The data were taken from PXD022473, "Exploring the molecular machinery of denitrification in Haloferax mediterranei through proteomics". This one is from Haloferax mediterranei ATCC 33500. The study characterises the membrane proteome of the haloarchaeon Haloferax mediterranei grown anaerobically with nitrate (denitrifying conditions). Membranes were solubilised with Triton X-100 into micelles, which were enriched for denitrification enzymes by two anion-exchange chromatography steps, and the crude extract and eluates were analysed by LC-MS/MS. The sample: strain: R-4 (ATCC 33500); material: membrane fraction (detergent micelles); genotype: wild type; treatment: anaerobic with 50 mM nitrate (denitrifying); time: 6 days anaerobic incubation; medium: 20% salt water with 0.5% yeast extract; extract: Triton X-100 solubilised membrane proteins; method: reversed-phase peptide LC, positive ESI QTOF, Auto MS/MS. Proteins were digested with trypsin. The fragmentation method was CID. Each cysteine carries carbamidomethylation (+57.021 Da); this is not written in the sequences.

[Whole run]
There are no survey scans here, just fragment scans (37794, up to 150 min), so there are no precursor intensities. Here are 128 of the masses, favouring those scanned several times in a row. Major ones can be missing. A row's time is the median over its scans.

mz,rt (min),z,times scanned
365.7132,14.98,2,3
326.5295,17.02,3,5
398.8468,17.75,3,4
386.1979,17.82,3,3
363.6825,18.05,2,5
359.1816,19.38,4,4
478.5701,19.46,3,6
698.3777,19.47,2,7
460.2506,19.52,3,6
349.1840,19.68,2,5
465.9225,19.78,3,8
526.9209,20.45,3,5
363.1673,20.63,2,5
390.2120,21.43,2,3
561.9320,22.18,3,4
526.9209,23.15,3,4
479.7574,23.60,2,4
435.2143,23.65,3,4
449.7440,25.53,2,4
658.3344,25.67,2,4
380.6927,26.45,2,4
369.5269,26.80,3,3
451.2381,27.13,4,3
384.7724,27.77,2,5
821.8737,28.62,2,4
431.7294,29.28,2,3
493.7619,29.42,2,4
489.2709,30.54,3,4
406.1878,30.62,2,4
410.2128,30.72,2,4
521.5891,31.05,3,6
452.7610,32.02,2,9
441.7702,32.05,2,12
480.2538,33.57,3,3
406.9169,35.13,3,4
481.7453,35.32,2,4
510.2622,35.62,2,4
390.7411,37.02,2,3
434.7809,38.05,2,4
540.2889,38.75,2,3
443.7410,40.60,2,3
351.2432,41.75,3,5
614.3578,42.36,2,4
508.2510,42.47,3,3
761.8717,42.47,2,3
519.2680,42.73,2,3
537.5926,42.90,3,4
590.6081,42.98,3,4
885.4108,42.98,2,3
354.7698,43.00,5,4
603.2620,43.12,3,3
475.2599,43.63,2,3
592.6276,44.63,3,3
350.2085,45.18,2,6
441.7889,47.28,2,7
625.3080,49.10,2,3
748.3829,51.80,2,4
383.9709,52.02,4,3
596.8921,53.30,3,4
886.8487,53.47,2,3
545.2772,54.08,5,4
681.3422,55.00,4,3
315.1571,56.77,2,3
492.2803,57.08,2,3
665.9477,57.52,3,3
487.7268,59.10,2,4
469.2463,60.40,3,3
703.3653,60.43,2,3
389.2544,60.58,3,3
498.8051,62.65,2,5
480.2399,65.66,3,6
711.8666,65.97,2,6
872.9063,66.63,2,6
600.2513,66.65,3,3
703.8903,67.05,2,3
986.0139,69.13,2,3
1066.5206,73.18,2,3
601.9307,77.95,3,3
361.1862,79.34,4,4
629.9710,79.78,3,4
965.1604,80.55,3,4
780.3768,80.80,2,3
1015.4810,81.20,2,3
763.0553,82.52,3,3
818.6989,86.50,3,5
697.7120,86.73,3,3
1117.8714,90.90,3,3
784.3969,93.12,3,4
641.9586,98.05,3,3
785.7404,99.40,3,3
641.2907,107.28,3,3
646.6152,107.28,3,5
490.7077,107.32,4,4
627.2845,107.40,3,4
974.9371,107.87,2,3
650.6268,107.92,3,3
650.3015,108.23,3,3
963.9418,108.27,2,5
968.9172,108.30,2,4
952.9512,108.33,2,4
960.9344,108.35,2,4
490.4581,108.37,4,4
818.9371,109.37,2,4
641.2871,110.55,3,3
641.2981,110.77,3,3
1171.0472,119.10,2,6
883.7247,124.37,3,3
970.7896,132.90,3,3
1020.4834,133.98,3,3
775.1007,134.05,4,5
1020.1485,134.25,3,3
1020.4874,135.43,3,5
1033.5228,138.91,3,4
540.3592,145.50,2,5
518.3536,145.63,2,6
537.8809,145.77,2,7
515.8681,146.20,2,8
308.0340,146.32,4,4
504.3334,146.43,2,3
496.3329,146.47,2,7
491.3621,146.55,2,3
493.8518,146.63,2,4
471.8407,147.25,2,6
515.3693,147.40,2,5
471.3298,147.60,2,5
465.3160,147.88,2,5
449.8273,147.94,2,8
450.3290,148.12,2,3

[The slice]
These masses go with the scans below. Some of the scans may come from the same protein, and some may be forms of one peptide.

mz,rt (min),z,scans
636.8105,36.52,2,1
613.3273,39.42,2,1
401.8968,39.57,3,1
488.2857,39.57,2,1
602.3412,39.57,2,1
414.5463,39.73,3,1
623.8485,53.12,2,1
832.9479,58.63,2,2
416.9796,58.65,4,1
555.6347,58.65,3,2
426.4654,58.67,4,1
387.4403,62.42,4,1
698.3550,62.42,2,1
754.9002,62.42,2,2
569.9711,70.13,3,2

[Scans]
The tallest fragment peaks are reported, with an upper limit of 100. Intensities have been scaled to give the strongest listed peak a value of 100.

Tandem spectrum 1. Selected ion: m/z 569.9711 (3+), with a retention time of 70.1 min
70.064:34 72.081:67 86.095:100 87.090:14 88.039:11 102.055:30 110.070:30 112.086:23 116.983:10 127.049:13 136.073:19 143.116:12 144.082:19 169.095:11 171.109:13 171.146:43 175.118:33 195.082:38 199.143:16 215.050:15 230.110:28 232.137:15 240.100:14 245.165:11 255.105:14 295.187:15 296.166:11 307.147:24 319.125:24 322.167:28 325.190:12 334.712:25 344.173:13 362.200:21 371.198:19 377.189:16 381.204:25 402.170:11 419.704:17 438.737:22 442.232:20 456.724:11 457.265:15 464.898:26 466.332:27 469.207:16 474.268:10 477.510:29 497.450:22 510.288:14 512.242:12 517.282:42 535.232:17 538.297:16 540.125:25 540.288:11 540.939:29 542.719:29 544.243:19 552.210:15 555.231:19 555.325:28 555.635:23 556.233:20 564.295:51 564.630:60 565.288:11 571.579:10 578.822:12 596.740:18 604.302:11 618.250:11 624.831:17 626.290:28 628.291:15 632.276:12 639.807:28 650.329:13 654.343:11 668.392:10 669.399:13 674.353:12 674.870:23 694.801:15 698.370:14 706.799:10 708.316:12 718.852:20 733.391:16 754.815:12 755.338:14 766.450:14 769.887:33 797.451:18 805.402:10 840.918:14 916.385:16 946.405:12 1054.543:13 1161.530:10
Top candidate: (carb)-RLEILEQEHGVWR
Conf.: medium
Not ruled out: n/a
Source protein: Succinate dehydrogenase (sdhB, I3R8D6), if the peptide is right
Fragment ions: imm(V) = 72.081 | imm(L/I) = 86.095 | imm(E) = 102.055 | imm(H) = 110.070 | imm(R-NH3) = 112.086 | y1 = 175.118 | b2-H2O = 295.187 | b2-NH3 = 296.166 | b5++ = 334.712 | y2-NH3 = 344.173 | b3 = 442.232 | y8-NH3++ = 512.242 | y4 = 517.282 | b4-NH3 = 538.297 | b4 = 555.325 | parent-NH3+++ = 564.295 | parent-NH3+++ iso1 = 564.630 | b10++ = 624.831 | y5 = 654.343 | b11++ = 674.353 | b6 = 797.451 | b8 = 1054.543

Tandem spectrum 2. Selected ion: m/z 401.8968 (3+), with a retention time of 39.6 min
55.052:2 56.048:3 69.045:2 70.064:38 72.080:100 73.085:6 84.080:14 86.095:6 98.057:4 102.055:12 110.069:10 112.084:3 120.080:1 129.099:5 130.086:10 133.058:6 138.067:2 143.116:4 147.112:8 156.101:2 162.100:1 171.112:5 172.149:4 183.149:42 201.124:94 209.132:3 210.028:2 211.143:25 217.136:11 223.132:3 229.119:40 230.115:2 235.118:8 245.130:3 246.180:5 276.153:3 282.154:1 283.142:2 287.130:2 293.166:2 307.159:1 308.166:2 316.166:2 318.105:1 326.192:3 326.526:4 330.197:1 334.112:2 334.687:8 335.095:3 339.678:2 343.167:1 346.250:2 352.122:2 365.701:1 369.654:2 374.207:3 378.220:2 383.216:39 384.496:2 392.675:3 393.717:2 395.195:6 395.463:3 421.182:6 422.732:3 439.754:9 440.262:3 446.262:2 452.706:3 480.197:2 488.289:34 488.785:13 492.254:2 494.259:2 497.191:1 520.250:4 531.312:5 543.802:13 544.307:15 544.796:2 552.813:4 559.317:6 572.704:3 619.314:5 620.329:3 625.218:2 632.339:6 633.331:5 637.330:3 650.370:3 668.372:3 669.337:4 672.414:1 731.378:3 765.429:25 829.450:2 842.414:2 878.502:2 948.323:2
Top candidate: VEPLPHADVVK
Conf.: high
Not ruled out: n/a
Source protein: Succinate dehydrogenase (sdhB, I3R8D6)
Fragment ions: imm(P) = 70.064 | imm(V) = 72.080 | imm(V) iso1 = 73.085 | imm(K-NH3) = 84.080 | imm(L/I) = 86.095 | imm(E) = 102.055 | imm(H) = 110.069 | y1-NH3 = 130.086 | y1 = 147.112 | int PL-CO = 183.149 | a2 = 201.124 | int PL = 211.143 | b2 = 229.119 | int PH = 235.118 | y2 = 246.180 | b3-H2O = 308.166 | y6++ = 334.687 | y7-H2O++ = 374.207 | y7++ = 383.216 | int PHAD = 421.182 | y8++ = 439.754 | y9++ = 488.289 | int PHADV = 520.250 | y5 = 531.312 | y10-H2O++ = 543.802 | y10-H2O++ iso1 = 544.307 | y10++ = 552.813 | int PHADVV = 619.314 | y6-H2O = 650.370 | y6 = 668.372 | y7 = 765.429 | y8 = 878.502

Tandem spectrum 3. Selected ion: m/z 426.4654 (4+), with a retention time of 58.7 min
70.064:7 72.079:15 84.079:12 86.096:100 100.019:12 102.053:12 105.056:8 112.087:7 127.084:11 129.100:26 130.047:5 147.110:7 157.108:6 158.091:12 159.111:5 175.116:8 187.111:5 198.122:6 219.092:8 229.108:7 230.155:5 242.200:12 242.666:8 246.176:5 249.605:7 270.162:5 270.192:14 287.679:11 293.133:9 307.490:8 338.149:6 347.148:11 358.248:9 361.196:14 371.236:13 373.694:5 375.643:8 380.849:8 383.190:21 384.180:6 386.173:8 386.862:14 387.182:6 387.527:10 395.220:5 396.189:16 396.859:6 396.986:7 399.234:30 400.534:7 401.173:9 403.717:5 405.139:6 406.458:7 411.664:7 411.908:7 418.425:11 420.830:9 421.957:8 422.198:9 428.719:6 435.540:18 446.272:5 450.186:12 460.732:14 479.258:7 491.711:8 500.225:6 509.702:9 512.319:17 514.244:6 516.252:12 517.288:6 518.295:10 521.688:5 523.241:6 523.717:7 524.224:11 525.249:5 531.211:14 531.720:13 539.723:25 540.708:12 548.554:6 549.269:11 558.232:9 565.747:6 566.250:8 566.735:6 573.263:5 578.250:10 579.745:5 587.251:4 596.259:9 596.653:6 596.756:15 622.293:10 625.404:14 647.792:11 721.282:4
Top candidate: RLEILEQEHGVWR and a calcium ion in place of two protons (+37.947 Da), position not fixed by the fragments
Conf.: fairly high
Not ruled out: n/a
Source protein: Succinate dehydrogenase (sdhB, I3R8D6)
Fragment ions: imm(V) = 72.079 | imm(L/I) = 86.096 | imm(R-NH3) = 112.087 | b2-NH3++ = 127.084 | y1-H2O = 157.108 | y1-NH3 = 158.091 | y1 = 175.116 | a2 = 242.200 | b2 = 270.192 | y2 = 361.196 | a3 = 371.236 | y6-H2O++ = 383.190 | b9+++ = 396.189 | b3 = 399.234 | parent-H2O++++ = 421.957 | y10+++ = 435.540 | b7++ = 460.732 | b4 = 512.319 | y12+++ = 516.252 | y4 = 517.288 | b8++ = 525.249 | y8-NH3++ = 531.211 | y8++ = 539.723 | y9-H2O++ = 587.251 | y9++ = 596.259 | b10++ = 622.293 | b5 = 625.404

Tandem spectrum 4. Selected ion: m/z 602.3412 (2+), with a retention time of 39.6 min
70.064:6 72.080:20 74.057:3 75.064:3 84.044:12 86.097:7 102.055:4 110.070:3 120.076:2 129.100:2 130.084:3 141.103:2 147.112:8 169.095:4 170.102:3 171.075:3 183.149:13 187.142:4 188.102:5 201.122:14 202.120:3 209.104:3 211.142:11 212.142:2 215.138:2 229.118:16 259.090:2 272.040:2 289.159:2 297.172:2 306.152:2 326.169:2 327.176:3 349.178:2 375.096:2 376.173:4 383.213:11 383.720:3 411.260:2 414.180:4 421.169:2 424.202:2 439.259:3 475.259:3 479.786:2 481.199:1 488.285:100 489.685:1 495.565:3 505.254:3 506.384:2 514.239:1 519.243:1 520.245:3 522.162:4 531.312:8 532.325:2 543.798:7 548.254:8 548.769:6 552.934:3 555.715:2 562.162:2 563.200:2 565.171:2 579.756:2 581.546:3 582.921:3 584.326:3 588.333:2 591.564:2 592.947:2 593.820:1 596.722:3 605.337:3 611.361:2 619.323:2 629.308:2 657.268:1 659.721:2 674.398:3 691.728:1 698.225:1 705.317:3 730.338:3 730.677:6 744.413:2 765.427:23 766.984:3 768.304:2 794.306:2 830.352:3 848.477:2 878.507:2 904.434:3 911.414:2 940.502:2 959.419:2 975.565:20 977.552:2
Same neutral mass as scan 2, at another charge and at about the same time. The peaks in common include scan 2's b2, y1, y5, y7, y7++, y8 and y9++.
Top candidate: VEPLPHADVVK
Conf.: high
Not ruled out: n/a
Source protein: Succinate dehydrogenase (sdhB, I3R8D6)
Fragment ions: imm(P) = 70.064 | imm(V) = 72.080 | imm(E-H2O) = 84.044 | imm(L/I) = 86.097 | imm(E) = 102.055 | imm(H) = 110.070 | y1-NH3 = 130.084 | y1 = 147.112 | int PL-CO = 183.149 | a2 = 201.122 | int HA = 209.104 | int PL = 211.142 | b2 = 229.118 | b3 = 326.169 | y7++ = 383.213 | a4 = 411.260 | b4 = 439.259 | y9++ = 488.285 | y5 = 531.312 | y10-H2O++ = 543.798 | parent-NH3++ = 593.820 | b7 = 744.413 | y7 = 765.427 | y8 = 878.507 | b9-H2O = 940.502 | y9 = 975.565

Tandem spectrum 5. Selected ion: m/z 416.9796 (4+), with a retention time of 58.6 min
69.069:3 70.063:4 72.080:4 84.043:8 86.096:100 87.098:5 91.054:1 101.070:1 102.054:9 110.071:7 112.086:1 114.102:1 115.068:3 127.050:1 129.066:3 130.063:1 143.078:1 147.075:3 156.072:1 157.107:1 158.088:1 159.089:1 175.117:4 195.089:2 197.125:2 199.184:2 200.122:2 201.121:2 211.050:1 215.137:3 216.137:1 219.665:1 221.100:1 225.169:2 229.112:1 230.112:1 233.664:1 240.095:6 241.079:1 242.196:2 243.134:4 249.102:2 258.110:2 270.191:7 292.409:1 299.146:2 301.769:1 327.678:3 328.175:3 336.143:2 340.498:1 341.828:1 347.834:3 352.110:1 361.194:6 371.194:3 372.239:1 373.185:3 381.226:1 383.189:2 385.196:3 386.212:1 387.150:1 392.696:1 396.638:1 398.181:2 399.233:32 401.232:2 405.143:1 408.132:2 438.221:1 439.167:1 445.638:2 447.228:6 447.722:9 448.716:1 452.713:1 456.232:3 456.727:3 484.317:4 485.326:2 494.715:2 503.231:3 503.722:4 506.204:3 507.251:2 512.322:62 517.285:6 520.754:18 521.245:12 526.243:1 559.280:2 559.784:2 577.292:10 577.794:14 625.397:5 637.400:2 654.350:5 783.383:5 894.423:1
Relative to scan 3, the neutral mass is about 37.94 Da lighter. Recurring here: that scan's b2, b3, b4, b5, y1, y2 and y4. Moved by the same mass, divided by the ion's charge: that scan's y8++ to 520.754, y9++ to 577.292.
Top candidate: RLEILEQEHGVWR
Conf.: high
Not ruled out: n/a
Source protein: Succinate dehydrogenase (sdhB, I3R8D6)
Fragment ions: imm(V) = 72.080 | imm(E-H2O) = 84.043 | imm(L/I) = 86.096 | imm(L/I) iso1 = 87.098 | imm(Q) = 101.070 | imm(E) = 102.054 | imm(H) = 110.071 | imm(R-NH3) = 112.086 | y1-H2O = 157.107 | imm(W) = 159.089 | y1 = 175.117 | int HG = 195.089 | b3++ = 200.122 | int LE-CO = 215.137 | int EQ-CO = 230.112 | a2 = 242.196 | int LE = 243.134 | int EQ = 258.110 | b2 = 270.191 | y5++ = 327.678 | y2 = 361.194 | int LEQ = 371.194 | b3-H2O = 381.226 | y6-H2O++ = 383.189 | y9+++ = 385.196 | int EQE = 387.150 | b3 = 399.233 | y7-H2O++ = 447.228 | y7-NH3++ = 447.722 | y7++ = 456.232 | b4 = 512.322 | y4 = 517.285 | y8++ = 520.754 | y9++ = 577.292 | y9++ iso1 = 577.794 | b5 = 625.397 | y5 = 654.350 | y6 = 783.383 | y7-NH3 = 894.423

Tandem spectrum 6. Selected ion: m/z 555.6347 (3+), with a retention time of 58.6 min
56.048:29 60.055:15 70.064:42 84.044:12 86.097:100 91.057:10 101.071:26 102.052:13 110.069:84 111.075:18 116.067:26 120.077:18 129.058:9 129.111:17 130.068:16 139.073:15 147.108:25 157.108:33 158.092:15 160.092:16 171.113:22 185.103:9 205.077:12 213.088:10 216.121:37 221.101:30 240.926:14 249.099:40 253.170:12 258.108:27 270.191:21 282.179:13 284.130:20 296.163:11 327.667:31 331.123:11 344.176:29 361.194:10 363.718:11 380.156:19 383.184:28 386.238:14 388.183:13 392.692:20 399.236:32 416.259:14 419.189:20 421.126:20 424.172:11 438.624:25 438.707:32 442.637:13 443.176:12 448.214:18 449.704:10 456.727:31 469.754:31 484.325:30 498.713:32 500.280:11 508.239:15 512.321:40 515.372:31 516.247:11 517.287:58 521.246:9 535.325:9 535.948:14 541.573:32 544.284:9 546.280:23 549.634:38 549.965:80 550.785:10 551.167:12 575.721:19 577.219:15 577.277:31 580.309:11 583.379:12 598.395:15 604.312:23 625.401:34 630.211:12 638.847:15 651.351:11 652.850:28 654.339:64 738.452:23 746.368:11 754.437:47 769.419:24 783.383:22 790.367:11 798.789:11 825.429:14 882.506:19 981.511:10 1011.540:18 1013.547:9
Same neutral mass as scan 5, at another charge and at about the same time. Shared peaks include that scan's b2, b3, b4, b5, y2, y4, y5 and y6.
Top candidate: RLEILEQEHGVWR
Conf.: high
Not ruled out: n/a
Source protein: Succinate dehydrogenase (sdhB, I3R8D6)
Fragment ions: imm(E-H2O) = 84.044 | imm(L/I) = 86.097 | imm(Q) = 101.071 | imm(H) = 110.069 | imm(H) iso1 = 111.075 | y1-H2O = 157.108 | y1-NH3 = 158.092 | b2-NH3 = 253.170 | b2 = 270.191 | y2-NH3 = 344.176 | y2 = 361.194 | b3 = 399.236 | a4 = 484.325 | b4 = 512.321 | y4 = 517.287 | parent-H2O+++ = 549.634 | parent-NH3+++ = 549.965 | b5 = 625.401 | b11++ = 652.850 | y5 = 654.339 | b6 = 754.437 | y6 = 783.383 | b7 = 882.506 | b8 = 1011.540

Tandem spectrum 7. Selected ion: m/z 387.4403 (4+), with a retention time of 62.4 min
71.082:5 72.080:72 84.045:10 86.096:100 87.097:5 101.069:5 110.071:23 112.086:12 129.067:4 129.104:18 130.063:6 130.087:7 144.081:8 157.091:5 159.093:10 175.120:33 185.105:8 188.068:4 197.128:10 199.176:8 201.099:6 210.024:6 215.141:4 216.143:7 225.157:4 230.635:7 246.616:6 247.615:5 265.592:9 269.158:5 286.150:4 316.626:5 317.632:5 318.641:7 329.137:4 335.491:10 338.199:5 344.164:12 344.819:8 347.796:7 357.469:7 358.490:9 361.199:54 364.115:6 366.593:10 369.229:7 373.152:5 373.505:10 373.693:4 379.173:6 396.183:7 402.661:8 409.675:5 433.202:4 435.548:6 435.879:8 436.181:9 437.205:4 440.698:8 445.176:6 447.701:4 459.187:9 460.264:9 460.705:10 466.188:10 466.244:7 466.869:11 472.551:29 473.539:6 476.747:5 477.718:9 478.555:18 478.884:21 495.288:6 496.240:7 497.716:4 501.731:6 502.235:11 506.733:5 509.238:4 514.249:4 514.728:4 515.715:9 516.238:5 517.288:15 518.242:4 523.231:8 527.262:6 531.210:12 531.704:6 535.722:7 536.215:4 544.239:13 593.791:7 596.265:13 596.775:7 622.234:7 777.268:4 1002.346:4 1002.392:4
Against scan 3, the neutral mass is about 156.10 Da lighter. Recurring here: scan 3's y1, y2, y4, y9++ and y10+++. Moved by the same mass, divided by the ion's charge: scan 3's b10++ to 544.239 (b9++ here).
Top candidate: LEILEQEHGVWR plus a calcium ion in place of two protons (+37.947 Da), site not determined
Conf.: fairly high
Not ruled out: n/a
Source protein: Succinate dehydrogenase (sdhB, I3R8D6)
Fragment ions: imm(V) = 72.080 | imm(E-H2O) = 84.045 | imm(L/I) = 86.096 | imm(H) = 110.071 | imm(R-NH3) = 112.086 | imm(W) = 159.093 | y1 = 175.120 | a2 = 215.141 | y3++ = 230.635 | y2 = 361.199 | y10+++ = 435.548 | y10+++ iso1 = 435.879 | y3 = 460.264 | y11+++ = 478.555 | b8-H2O++ = 506.733 | y4 = 517.288 | y8-NH3++ = 531.210 | b9-NH3++ = 535.722 | b9++ = 544.239 | y9++ = 596.265

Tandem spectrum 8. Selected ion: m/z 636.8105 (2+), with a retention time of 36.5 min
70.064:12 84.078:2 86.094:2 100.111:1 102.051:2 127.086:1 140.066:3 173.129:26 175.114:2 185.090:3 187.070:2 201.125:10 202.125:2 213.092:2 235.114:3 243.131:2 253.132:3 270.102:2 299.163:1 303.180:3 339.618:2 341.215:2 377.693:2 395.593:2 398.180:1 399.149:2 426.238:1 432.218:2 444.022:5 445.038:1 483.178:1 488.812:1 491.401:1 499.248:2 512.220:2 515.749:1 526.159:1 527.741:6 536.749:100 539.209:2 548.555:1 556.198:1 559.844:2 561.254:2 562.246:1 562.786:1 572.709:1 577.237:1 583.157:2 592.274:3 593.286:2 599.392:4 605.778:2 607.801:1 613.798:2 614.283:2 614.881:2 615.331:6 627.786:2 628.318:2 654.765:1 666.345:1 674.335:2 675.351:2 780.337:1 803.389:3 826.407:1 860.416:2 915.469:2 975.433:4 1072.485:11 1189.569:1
Top candidate: SLPDGELEEQR
Conf.: high
Not ruled out: n/a
Source protein: Succinate dehydrogenase (sdhB, I3R8D6)
Fragment ions: imm(P) = 70.064 | imm(L/I) = 86.094 | a2 = 173.129 | int GE = 187.070 | b2 = 201.125 | int EL = 243.131 | y2 = 303.180 | int PDGE = 399.149 | y3 = 432.218 | y9-H2O++ = 527.741 | y9++ = 536.749 | y4 = 561.254 | y10++ = 593.286 | y5 = 674.335 | y6 = 803.389 | y7 = 860.416 | y8 = 975.433 | y9 = 1072.485

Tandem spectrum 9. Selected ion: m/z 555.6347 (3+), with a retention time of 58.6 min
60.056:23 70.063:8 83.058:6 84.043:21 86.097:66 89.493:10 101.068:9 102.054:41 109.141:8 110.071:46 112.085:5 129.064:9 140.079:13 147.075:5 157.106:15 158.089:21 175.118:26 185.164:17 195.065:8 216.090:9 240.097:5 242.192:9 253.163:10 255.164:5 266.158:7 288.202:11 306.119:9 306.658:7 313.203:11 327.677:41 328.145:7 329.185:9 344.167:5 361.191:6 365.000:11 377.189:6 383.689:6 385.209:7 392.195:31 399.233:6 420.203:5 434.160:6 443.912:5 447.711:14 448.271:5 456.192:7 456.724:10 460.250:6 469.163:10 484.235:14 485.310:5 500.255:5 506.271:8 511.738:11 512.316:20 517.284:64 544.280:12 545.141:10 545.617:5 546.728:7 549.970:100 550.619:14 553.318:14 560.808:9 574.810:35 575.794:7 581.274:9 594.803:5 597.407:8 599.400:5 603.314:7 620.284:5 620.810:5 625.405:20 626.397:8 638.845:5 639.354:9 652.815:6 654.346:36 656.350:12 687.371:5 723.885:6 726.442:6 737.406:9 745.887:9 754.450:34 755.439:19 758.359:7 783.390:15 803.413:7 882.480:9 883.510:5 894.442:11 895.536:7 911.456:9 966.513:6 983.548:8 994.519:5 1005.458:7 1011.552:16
Same precursor as scan 6 and at about the same time. Recurring here: that scan's b3, b4, b5, b6, b8, y4, y5 and y6.
Top candidate: RLEILEQEHGVWR
Conf.: high
Not ruled out: n/a
Source protein: Succinate dehydrogenase (sdhB, I3R8D6)
Fragment ions: imm(E-H2O) = 84.043 | imm(L/I) = 86.097 | imm(E) = 102.054 | imm(H) = 110.071 | imm(R-NH3) = 112.085 | y1-H2O = 157.106 | y1 = 175.118 | b2-NH3 = 253.163 | b5++ = 313.203 | y5++ = 327.677 | y2-NH3 = 344.167 | y6-NH3++ = 383.689 | y6++ = 392.195 | b3 = 399.233 | y7-NH3++ = 447.711 | y4-NH3 = 500.255 | b8++ = 506.271 | y8-H2O++ = 511.738 | b4 = 512.316 | y4 = 517.284 | b9++ = 574.810 | b10-NH3++ = 594.803 | a5 = 597.407 | b10++ = 603.314 | b5 = 625.405 | y5 = 654.346 | b6-NH3 = 737.406 | b12++ = 745.887 | b6 = 754.450 | y6 = 783.390 | y7 = 911.456 | a8 = 983.548 | b8-NH3 = 994.519 | b8 = 1011.552

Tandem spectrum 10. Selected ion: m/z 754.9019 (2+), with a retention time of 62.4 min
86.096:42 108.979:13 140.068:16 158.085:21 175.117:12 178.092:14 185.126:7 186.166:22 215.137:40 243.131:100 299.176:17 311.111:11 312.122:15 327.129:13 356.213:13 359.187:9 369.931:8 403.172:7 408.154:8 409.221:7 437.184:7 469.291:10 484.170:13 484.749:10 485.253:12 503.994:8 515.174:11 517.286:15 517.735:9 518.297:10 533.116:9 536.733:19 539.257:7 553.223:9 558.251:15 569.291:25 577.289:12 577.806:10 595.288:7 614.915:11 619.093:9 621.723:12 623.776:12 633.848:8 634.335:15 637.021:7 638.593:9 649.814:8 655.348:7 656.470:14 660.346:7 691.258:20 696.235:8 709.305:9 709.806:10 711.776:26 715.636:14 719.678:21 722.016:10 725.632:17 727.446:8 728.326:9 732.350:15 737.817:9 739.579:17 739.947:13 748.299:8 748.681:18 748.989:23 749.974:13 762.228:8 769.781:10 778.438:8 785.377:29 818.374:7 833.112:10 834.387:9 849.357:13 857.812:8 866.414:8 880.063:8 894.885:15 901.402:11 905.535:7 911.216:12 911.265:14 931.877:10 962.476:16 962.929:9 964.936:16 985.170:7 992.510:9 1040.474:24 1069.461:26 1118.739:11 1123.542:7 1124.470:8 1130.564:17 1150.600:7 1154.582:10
Relative to scan 7, the neutral mass is about 37.94 Da lighter. Shared peaks include scan 7's y1 and y4. Shifted by that mass, divided by the ion's charge: that scan's y9++ to 577.289.
Top candidate: LEILEQEHGVWR
Conf.: fairly high
Not ruled out: n/a
Source protein: Succinate dehydrogenase (sdhB, I3R8D6)
Fragment ions: imm(L/I) = 86.096 | y1 = 175.117 | a2 = 215.137 | b2 = 243.131 | b3 = 356.213 | b4 = 469.291 | int EILE = 485.253 | y4 = 517.286 | y9++ = 577.289 | b8 = 992.510 | y8 = 1040.474 | b10-H2O = 1130.564

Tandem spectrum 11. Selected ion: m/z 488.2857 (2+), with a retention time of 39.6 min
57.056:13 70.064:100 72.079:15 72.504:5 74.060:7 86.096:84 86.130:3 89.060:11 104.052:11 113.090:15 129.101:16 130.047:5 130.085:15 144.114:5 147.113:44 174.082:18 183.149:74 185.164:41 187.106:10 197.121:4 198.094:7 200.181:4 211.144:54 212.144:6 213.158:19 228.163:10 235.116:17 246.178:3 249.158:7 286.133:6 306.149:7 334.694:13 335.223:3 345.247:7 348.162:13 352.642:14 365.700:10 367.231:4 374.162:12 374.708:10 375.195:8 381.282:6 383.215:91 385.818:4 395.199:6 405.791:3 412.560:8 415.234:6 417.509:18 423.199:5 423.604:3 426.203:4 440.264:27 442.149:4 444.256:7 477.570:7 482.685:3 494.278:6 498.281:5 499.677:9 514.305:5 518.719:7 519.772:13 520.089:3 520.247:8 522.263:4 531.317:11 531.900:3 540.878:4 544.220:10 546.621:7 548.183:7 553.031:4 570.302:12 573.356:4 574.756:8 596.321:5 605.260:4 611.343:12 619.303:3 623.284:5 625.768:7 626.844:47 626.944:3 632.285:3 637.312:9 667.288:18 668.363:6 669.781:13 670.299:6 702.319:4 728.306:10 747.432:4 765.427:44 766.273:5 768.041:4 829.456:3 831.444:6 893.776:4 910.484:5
Compared with scan 4, this peptide measures about 228.11 Da lighter. The peaks in common include that scan's y1, y5, y7 and y7++. Moved by the same mass: that scan's b4 to 211.144 (b2 here).
Top candidate: PLPHADVVK
Conf.: fairly high
Not ruled out: n/a
Source protein: Succinate dehydrogenase (sdhB, I3R8D6)
Fragment ions: imm(P) = 70.064 | imm(V) = 72.079 | imm(L/I) = 86.096 | y1-H2O = 129.101 | y1-NH3 = 130.085 | y1 = 147.113 | a2 = 183.149 | b2 = 211.144 | b2 iso1 = 212.144 | y2 = 246.178 | y6++ = 334.694 | y3 = 345.247 | b7++ = 365.700 | y7-NH3++ = 374.708 | y7++ = 383.215 | b8++ = 415.234 | int HADV = 423.199 | b5-H2O = 498.281 | y5 = 531.317 | y6 = 668.363 | y7 = 765.427 | b8 = 829.456

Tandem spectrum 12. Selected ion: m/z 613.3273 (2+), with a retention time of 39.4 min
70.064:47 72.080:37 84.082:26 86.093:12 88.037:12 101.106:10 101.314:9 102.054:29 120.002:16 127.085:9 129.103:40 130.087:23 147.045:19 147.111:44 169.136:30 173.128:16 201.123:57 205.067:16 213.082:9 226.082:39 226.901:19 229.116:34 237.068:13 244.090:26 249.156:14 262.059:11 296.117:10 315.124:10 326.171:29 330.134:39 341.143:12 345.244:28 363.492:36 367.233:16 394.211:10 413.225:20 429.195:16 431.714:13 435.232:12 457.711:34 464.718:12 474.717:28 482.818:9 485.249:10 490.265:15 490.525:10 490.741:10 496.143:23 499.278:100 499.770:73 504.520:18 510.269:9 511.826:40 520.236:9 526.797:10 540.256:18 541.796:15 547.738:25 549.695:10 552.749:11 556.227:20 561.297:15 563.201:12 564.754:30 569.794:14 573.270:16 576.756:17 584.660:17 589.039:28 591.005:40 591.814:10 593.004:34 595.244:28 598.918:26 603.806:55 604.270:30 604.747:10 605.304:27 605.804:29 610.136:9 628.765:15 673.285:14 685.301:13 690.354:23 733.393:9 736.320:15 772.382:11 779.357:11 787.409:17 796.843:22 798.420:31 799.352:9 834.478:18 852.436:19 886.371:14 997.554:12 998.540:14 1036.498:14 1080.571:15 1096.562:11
Against scan 2, the neutral mass is about 21.97 Da heavier. The peaks in common include that scan's b2 and y1. Shifted by that mass, divided by the ion's charge: scan 2's y6 to 690.354, y7 to 787.409, y7++ to 394.211, y9++ to 499.278.
Top candidate: VEPLPHADVVK and a sodium ion in place of a proton (+21.982 Da), position not fixed by the fragments
Conf.: fairly high
Not ruled out: n/a
Source protein: Succinate dehydrogenase (sdhB, I3R8D6)
Fragment ions: imm(P) = 70.064 | imm(V) = 72.080 | imm(K) = 101.106 | imm(E) = 102.054 | y1-H2O = 129.103 | y1-NH3 = 130.087 | y1 = 147.111 | a2 = 201.123 | b2 = 229.116 | b3 = 326.171 | y3 = 345.244 | y7++ = 394.211 | y9-H2O++ = 490.265 | b9++ = 490.741 | y9++ = 499.278 | y6 = 690.354 | y7 = 787.409 | y9 = 997.554

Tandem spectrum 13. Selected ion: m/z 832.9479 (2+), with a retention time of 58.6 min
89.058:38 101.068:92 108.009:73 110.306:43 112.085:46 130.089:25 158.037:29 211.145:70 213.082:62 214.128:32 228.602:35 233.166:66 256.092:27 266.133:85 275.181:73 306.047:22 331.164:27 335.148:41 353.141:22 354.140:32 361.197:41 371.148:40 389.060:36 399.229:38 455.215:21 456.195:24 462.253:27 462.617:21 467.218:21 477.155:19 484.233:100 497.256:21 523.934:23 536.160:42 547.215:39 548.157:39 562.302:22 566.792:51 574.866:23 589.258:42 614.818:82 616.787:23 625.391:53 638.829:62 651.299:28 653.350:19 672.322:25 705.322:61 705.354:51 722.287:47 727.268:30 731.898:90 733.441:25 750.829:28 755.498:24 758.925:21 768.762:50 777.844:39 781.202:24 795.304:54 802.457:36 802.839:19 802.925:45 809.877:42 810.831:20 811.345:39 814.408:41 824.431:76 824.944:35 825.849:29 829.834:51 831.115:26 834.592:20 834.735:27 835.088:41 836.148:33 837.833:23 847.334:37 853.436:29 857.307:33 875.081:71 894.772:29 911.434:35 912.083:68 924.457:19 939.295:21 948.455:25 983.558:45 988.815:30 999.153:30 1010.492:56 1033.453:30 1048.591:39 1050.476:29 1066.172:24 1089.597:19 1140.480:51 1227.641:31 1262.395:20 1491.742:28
Same neutral mass as scan 6, at another charge and at about the same time. Shared peaks include scan 6's b3, b5 and y2.
Top candidate: RLEILEQEHGVWR
Conf.: fairly high
Not ruled out: n/a
Source protein: Succinate dehydrogenase (sdhB, I3R8D6)
Fragment ions: imm(R-NH3) = 112.085 | y2 = 361.197 | b3 = 399.229 | b5 = 625.391 | parent-NH3++ = 824.431 | y7 = 911.434 | y12-NH3 = 1491.742

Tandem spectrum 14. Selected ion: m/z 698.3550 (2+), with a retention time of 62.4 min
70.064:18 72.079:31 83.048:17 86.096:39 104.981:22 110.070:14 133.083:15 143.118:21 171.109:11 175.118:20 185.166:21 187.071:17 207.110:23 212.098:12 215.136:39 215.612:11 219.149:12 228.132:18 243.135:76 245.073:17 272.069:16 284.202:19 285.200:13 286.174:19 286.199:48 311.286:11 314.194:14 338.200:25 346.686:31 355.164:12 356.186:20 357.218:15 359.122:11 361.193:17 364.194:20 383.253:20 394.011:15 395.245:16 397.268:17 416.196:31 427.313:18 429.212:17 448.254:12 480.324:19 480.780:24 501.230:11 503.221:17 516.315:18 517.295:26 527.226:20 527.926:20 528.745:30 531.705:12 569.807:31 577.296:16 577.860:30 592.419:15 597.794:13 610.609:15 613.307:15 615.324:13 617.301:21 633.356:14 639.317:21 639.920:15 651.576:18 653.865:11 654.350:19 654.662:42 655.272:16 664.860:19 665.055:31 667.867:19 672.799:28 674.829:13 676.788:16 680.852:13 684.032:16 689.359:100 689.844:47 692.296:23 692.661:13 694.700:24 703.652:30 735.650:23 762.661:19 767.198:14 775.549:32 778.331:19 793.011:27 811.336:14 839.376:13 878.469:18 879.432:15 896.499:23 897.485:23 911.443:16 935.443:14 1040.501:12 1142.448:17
Compared with scan 10, this peptide measures about 113.09 Da lighter. Shared peaks include scan 10's y1, y4 and y9++. Moved by the same mass: scan 10's b8 to 879.432 (b7 here).
Top candidate: EILEQEHGVWR
Conf.: medium
Not ruled out: n/a
Source protein: Succinate dehydrogenase (sdhB, I3R8D6), if the peptide is right
Fragment ions: imm(V) = 72.079 | imm(L/I) = 86.096 | imm(H) = 110.070 | y1 = 175.118 | a2 = 215.136 | b2 = 243.135 | y2 = 361.193 | y4 = 517.295 | y9++ = 577.296 | b5 = 613.307 | y5 = 654.350 | parent-H2O++ = 689.359 | parent-NH3++ = 689.844 | b7 = 879.432 | y7 = 911.443 | y8 = 1040.501

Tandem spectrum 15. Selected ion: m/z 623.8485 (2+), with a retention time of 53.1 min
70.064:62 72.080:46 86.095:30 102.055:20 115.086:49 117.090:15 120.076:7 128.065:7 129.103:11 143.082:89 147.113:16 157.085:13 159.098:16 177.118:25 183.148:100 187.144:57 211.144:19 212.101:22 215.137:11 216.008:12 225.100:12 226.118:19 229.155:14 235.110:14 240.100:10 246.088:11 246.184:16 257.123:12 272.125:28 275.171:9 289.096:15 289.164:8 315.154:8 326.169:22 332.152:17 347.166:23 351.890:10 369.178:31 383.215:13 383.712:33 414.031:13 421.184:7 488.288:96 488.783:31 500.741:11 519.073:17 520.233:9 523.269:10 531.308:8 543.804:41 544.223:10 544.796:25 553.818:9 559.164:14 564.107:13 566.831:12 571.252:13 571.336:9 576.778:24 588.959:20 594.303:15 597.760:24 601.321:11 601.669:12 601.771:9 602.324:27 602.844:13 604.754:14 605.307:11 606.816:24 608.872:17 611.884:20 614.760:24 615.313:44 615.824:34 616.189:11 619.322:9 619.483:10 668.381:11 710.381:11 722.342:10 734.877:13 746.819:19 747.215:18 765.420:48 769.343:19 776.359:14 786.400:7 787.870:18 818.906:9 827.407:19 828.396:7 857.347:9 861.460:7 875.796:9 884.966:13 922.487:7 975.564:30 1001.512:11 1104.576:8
Relative to scan 2, this peptide measures about 43.01 Da heavier. The peaks in common include that scan's y1, y2, y5, y6, y7, y7++ and y9++. Moved by the same mass: scan 2's b2 to 272.125.
Top candidate: (carb)-VEPLPHADVVK
Conf.: fairly high
Not ruled out: n/a
Source protein: Succinate dehydrogenase (sdhB, I3R8D6)
Fragment ions: imm(P) = 70.064 | imm(V) = 72.080 | imm(L/I) = 86.095 | imm(E) = 102.055 | a1 = 115.086 | y1-H2O = 129.103 | b1 = 143.082 | y1 = 147.113 | y2-NH3 = 229.155 | y2 = 246.184 | b2 = 272.125 | b3 = 369.178 | y7++ = 383.215 | int PHAD = 421.184 | y9++ = 488.288 | y5 = 531.308 | y10-H2O++ = 543.804 | int PHADVV = 619.322 | y6 = 668.381 | y7 = 765.420 | y9 = 975.564 | b9 = 1001.512

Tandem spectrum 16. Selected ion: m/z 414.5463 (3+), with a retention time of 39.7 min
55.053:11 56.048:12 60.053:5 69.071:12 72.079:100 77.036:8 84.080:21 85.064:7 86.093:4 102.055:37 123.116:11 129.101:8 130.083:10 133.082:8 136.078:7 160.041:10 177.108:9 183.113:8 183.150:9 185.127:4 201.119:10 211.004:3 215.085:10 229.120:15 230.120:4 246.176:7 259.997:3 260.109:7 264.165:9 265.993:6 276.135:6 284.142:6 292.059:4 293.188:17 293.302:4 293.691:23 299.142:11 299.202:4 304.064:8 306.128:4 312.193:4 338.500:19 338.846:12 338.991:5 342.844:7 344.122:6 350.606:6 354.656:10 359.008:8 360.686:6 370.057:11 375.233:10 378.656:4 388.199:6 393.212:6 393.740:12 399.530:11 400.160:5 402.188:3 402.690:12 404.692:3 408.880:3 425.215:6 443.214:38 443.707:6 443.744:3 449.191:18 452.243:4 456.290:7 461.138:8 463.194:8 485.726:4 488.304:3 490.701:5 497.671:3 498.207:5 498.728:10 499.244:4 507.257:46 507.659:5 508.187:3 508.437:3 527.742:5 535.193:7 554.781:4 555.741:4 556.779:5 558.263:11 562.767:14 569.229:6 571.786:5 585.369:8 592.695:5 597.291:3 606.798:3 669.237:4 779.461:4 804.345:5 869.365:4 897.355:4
Relative to scan 2, the neutral mass is about 37.95 Da heavier. Shared peaks include scan 2's b2. Moved by the same mass, divided by the ion's charge: scan 2's y7++ to 402.188, y9++ to 507.257, y10++ to 571.786.
Top candidate: VEPLPHADVVK + a calcium ion in place of two protons (+37.947 Da) (site open)
Conf.: fairly high
Not ruled out: n/a
Source protein: Succinate dehydrogenase (sdhB, I3R8D6)
Fragment ions: imm(V) = 72.079 | imm(K-NH3) = 84.080 | imm(E) = 102.055 | y1-H2O = 129.101 | b2 = 229.120 | y7++ = 402.188 | b8++ = 449.191 | b9++ = 498.728 | y9++ = 507.257 | y10-H2O++ = 562.767 | y10++ = 571.786

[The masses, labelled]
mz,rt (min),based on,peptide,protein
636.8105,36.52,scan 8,SLPDGELEEQR,sdhB
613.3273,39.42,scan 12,VEPLPHADVVK with a sodium ion in place of a proton (+21.982 Da) (unlocalised),sdhB
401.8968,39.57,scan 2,VEPLPHADVVK,sdhB
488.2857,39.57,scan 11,PLPHADVVK,sdhB
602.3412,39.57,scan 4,VEPLPHADVVK,sdhB
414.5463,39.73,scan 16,VEPLPHADVVK with a calcium ion in place of two protons (+37.947 Da) (unlocalised),sdhB
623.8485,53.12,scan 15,(carb)-VEPLPHADVVK,sdhB
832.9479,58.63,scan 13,RLEILEQEHGVWR,sdhB
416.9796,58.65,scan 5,RLEILEQEHGVWR,sdhB
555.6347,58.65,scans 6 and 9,RLEILEQEHGVWR,sdhB
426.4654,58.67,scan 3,"RLEILEQEHGVWR plus a calcium ion in place of two protons (+37.947 Da), site not determined",sdhB
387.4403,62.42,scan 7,"LEILEQEHGVWR, carrying a calcium ion in place of two protons (+37.947 Da) at an undetermined site",sdhB
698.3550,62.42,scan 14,EILEQEHGVWR (uncertain),"sdhB, if the peptide is right"
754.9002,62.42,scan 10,LEILEQEHGVWR,sdhB
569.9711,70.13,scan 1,(carb)-RLEILEQEHGVWR (uncertain),"sdhB, if the peptide is right"

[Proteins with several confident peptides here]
- Scans 2, 3, 4, 5, 6, 7, 8, 9, 10, 11, 12, 13, 15 and 16: 5 peptides of Succinate dehydrogenase (sdhB, I3R8D6). These scans cover residues 141-151, 175-185 and 245-257 of its 293 residues. Scans 1 and 14 may belong here too.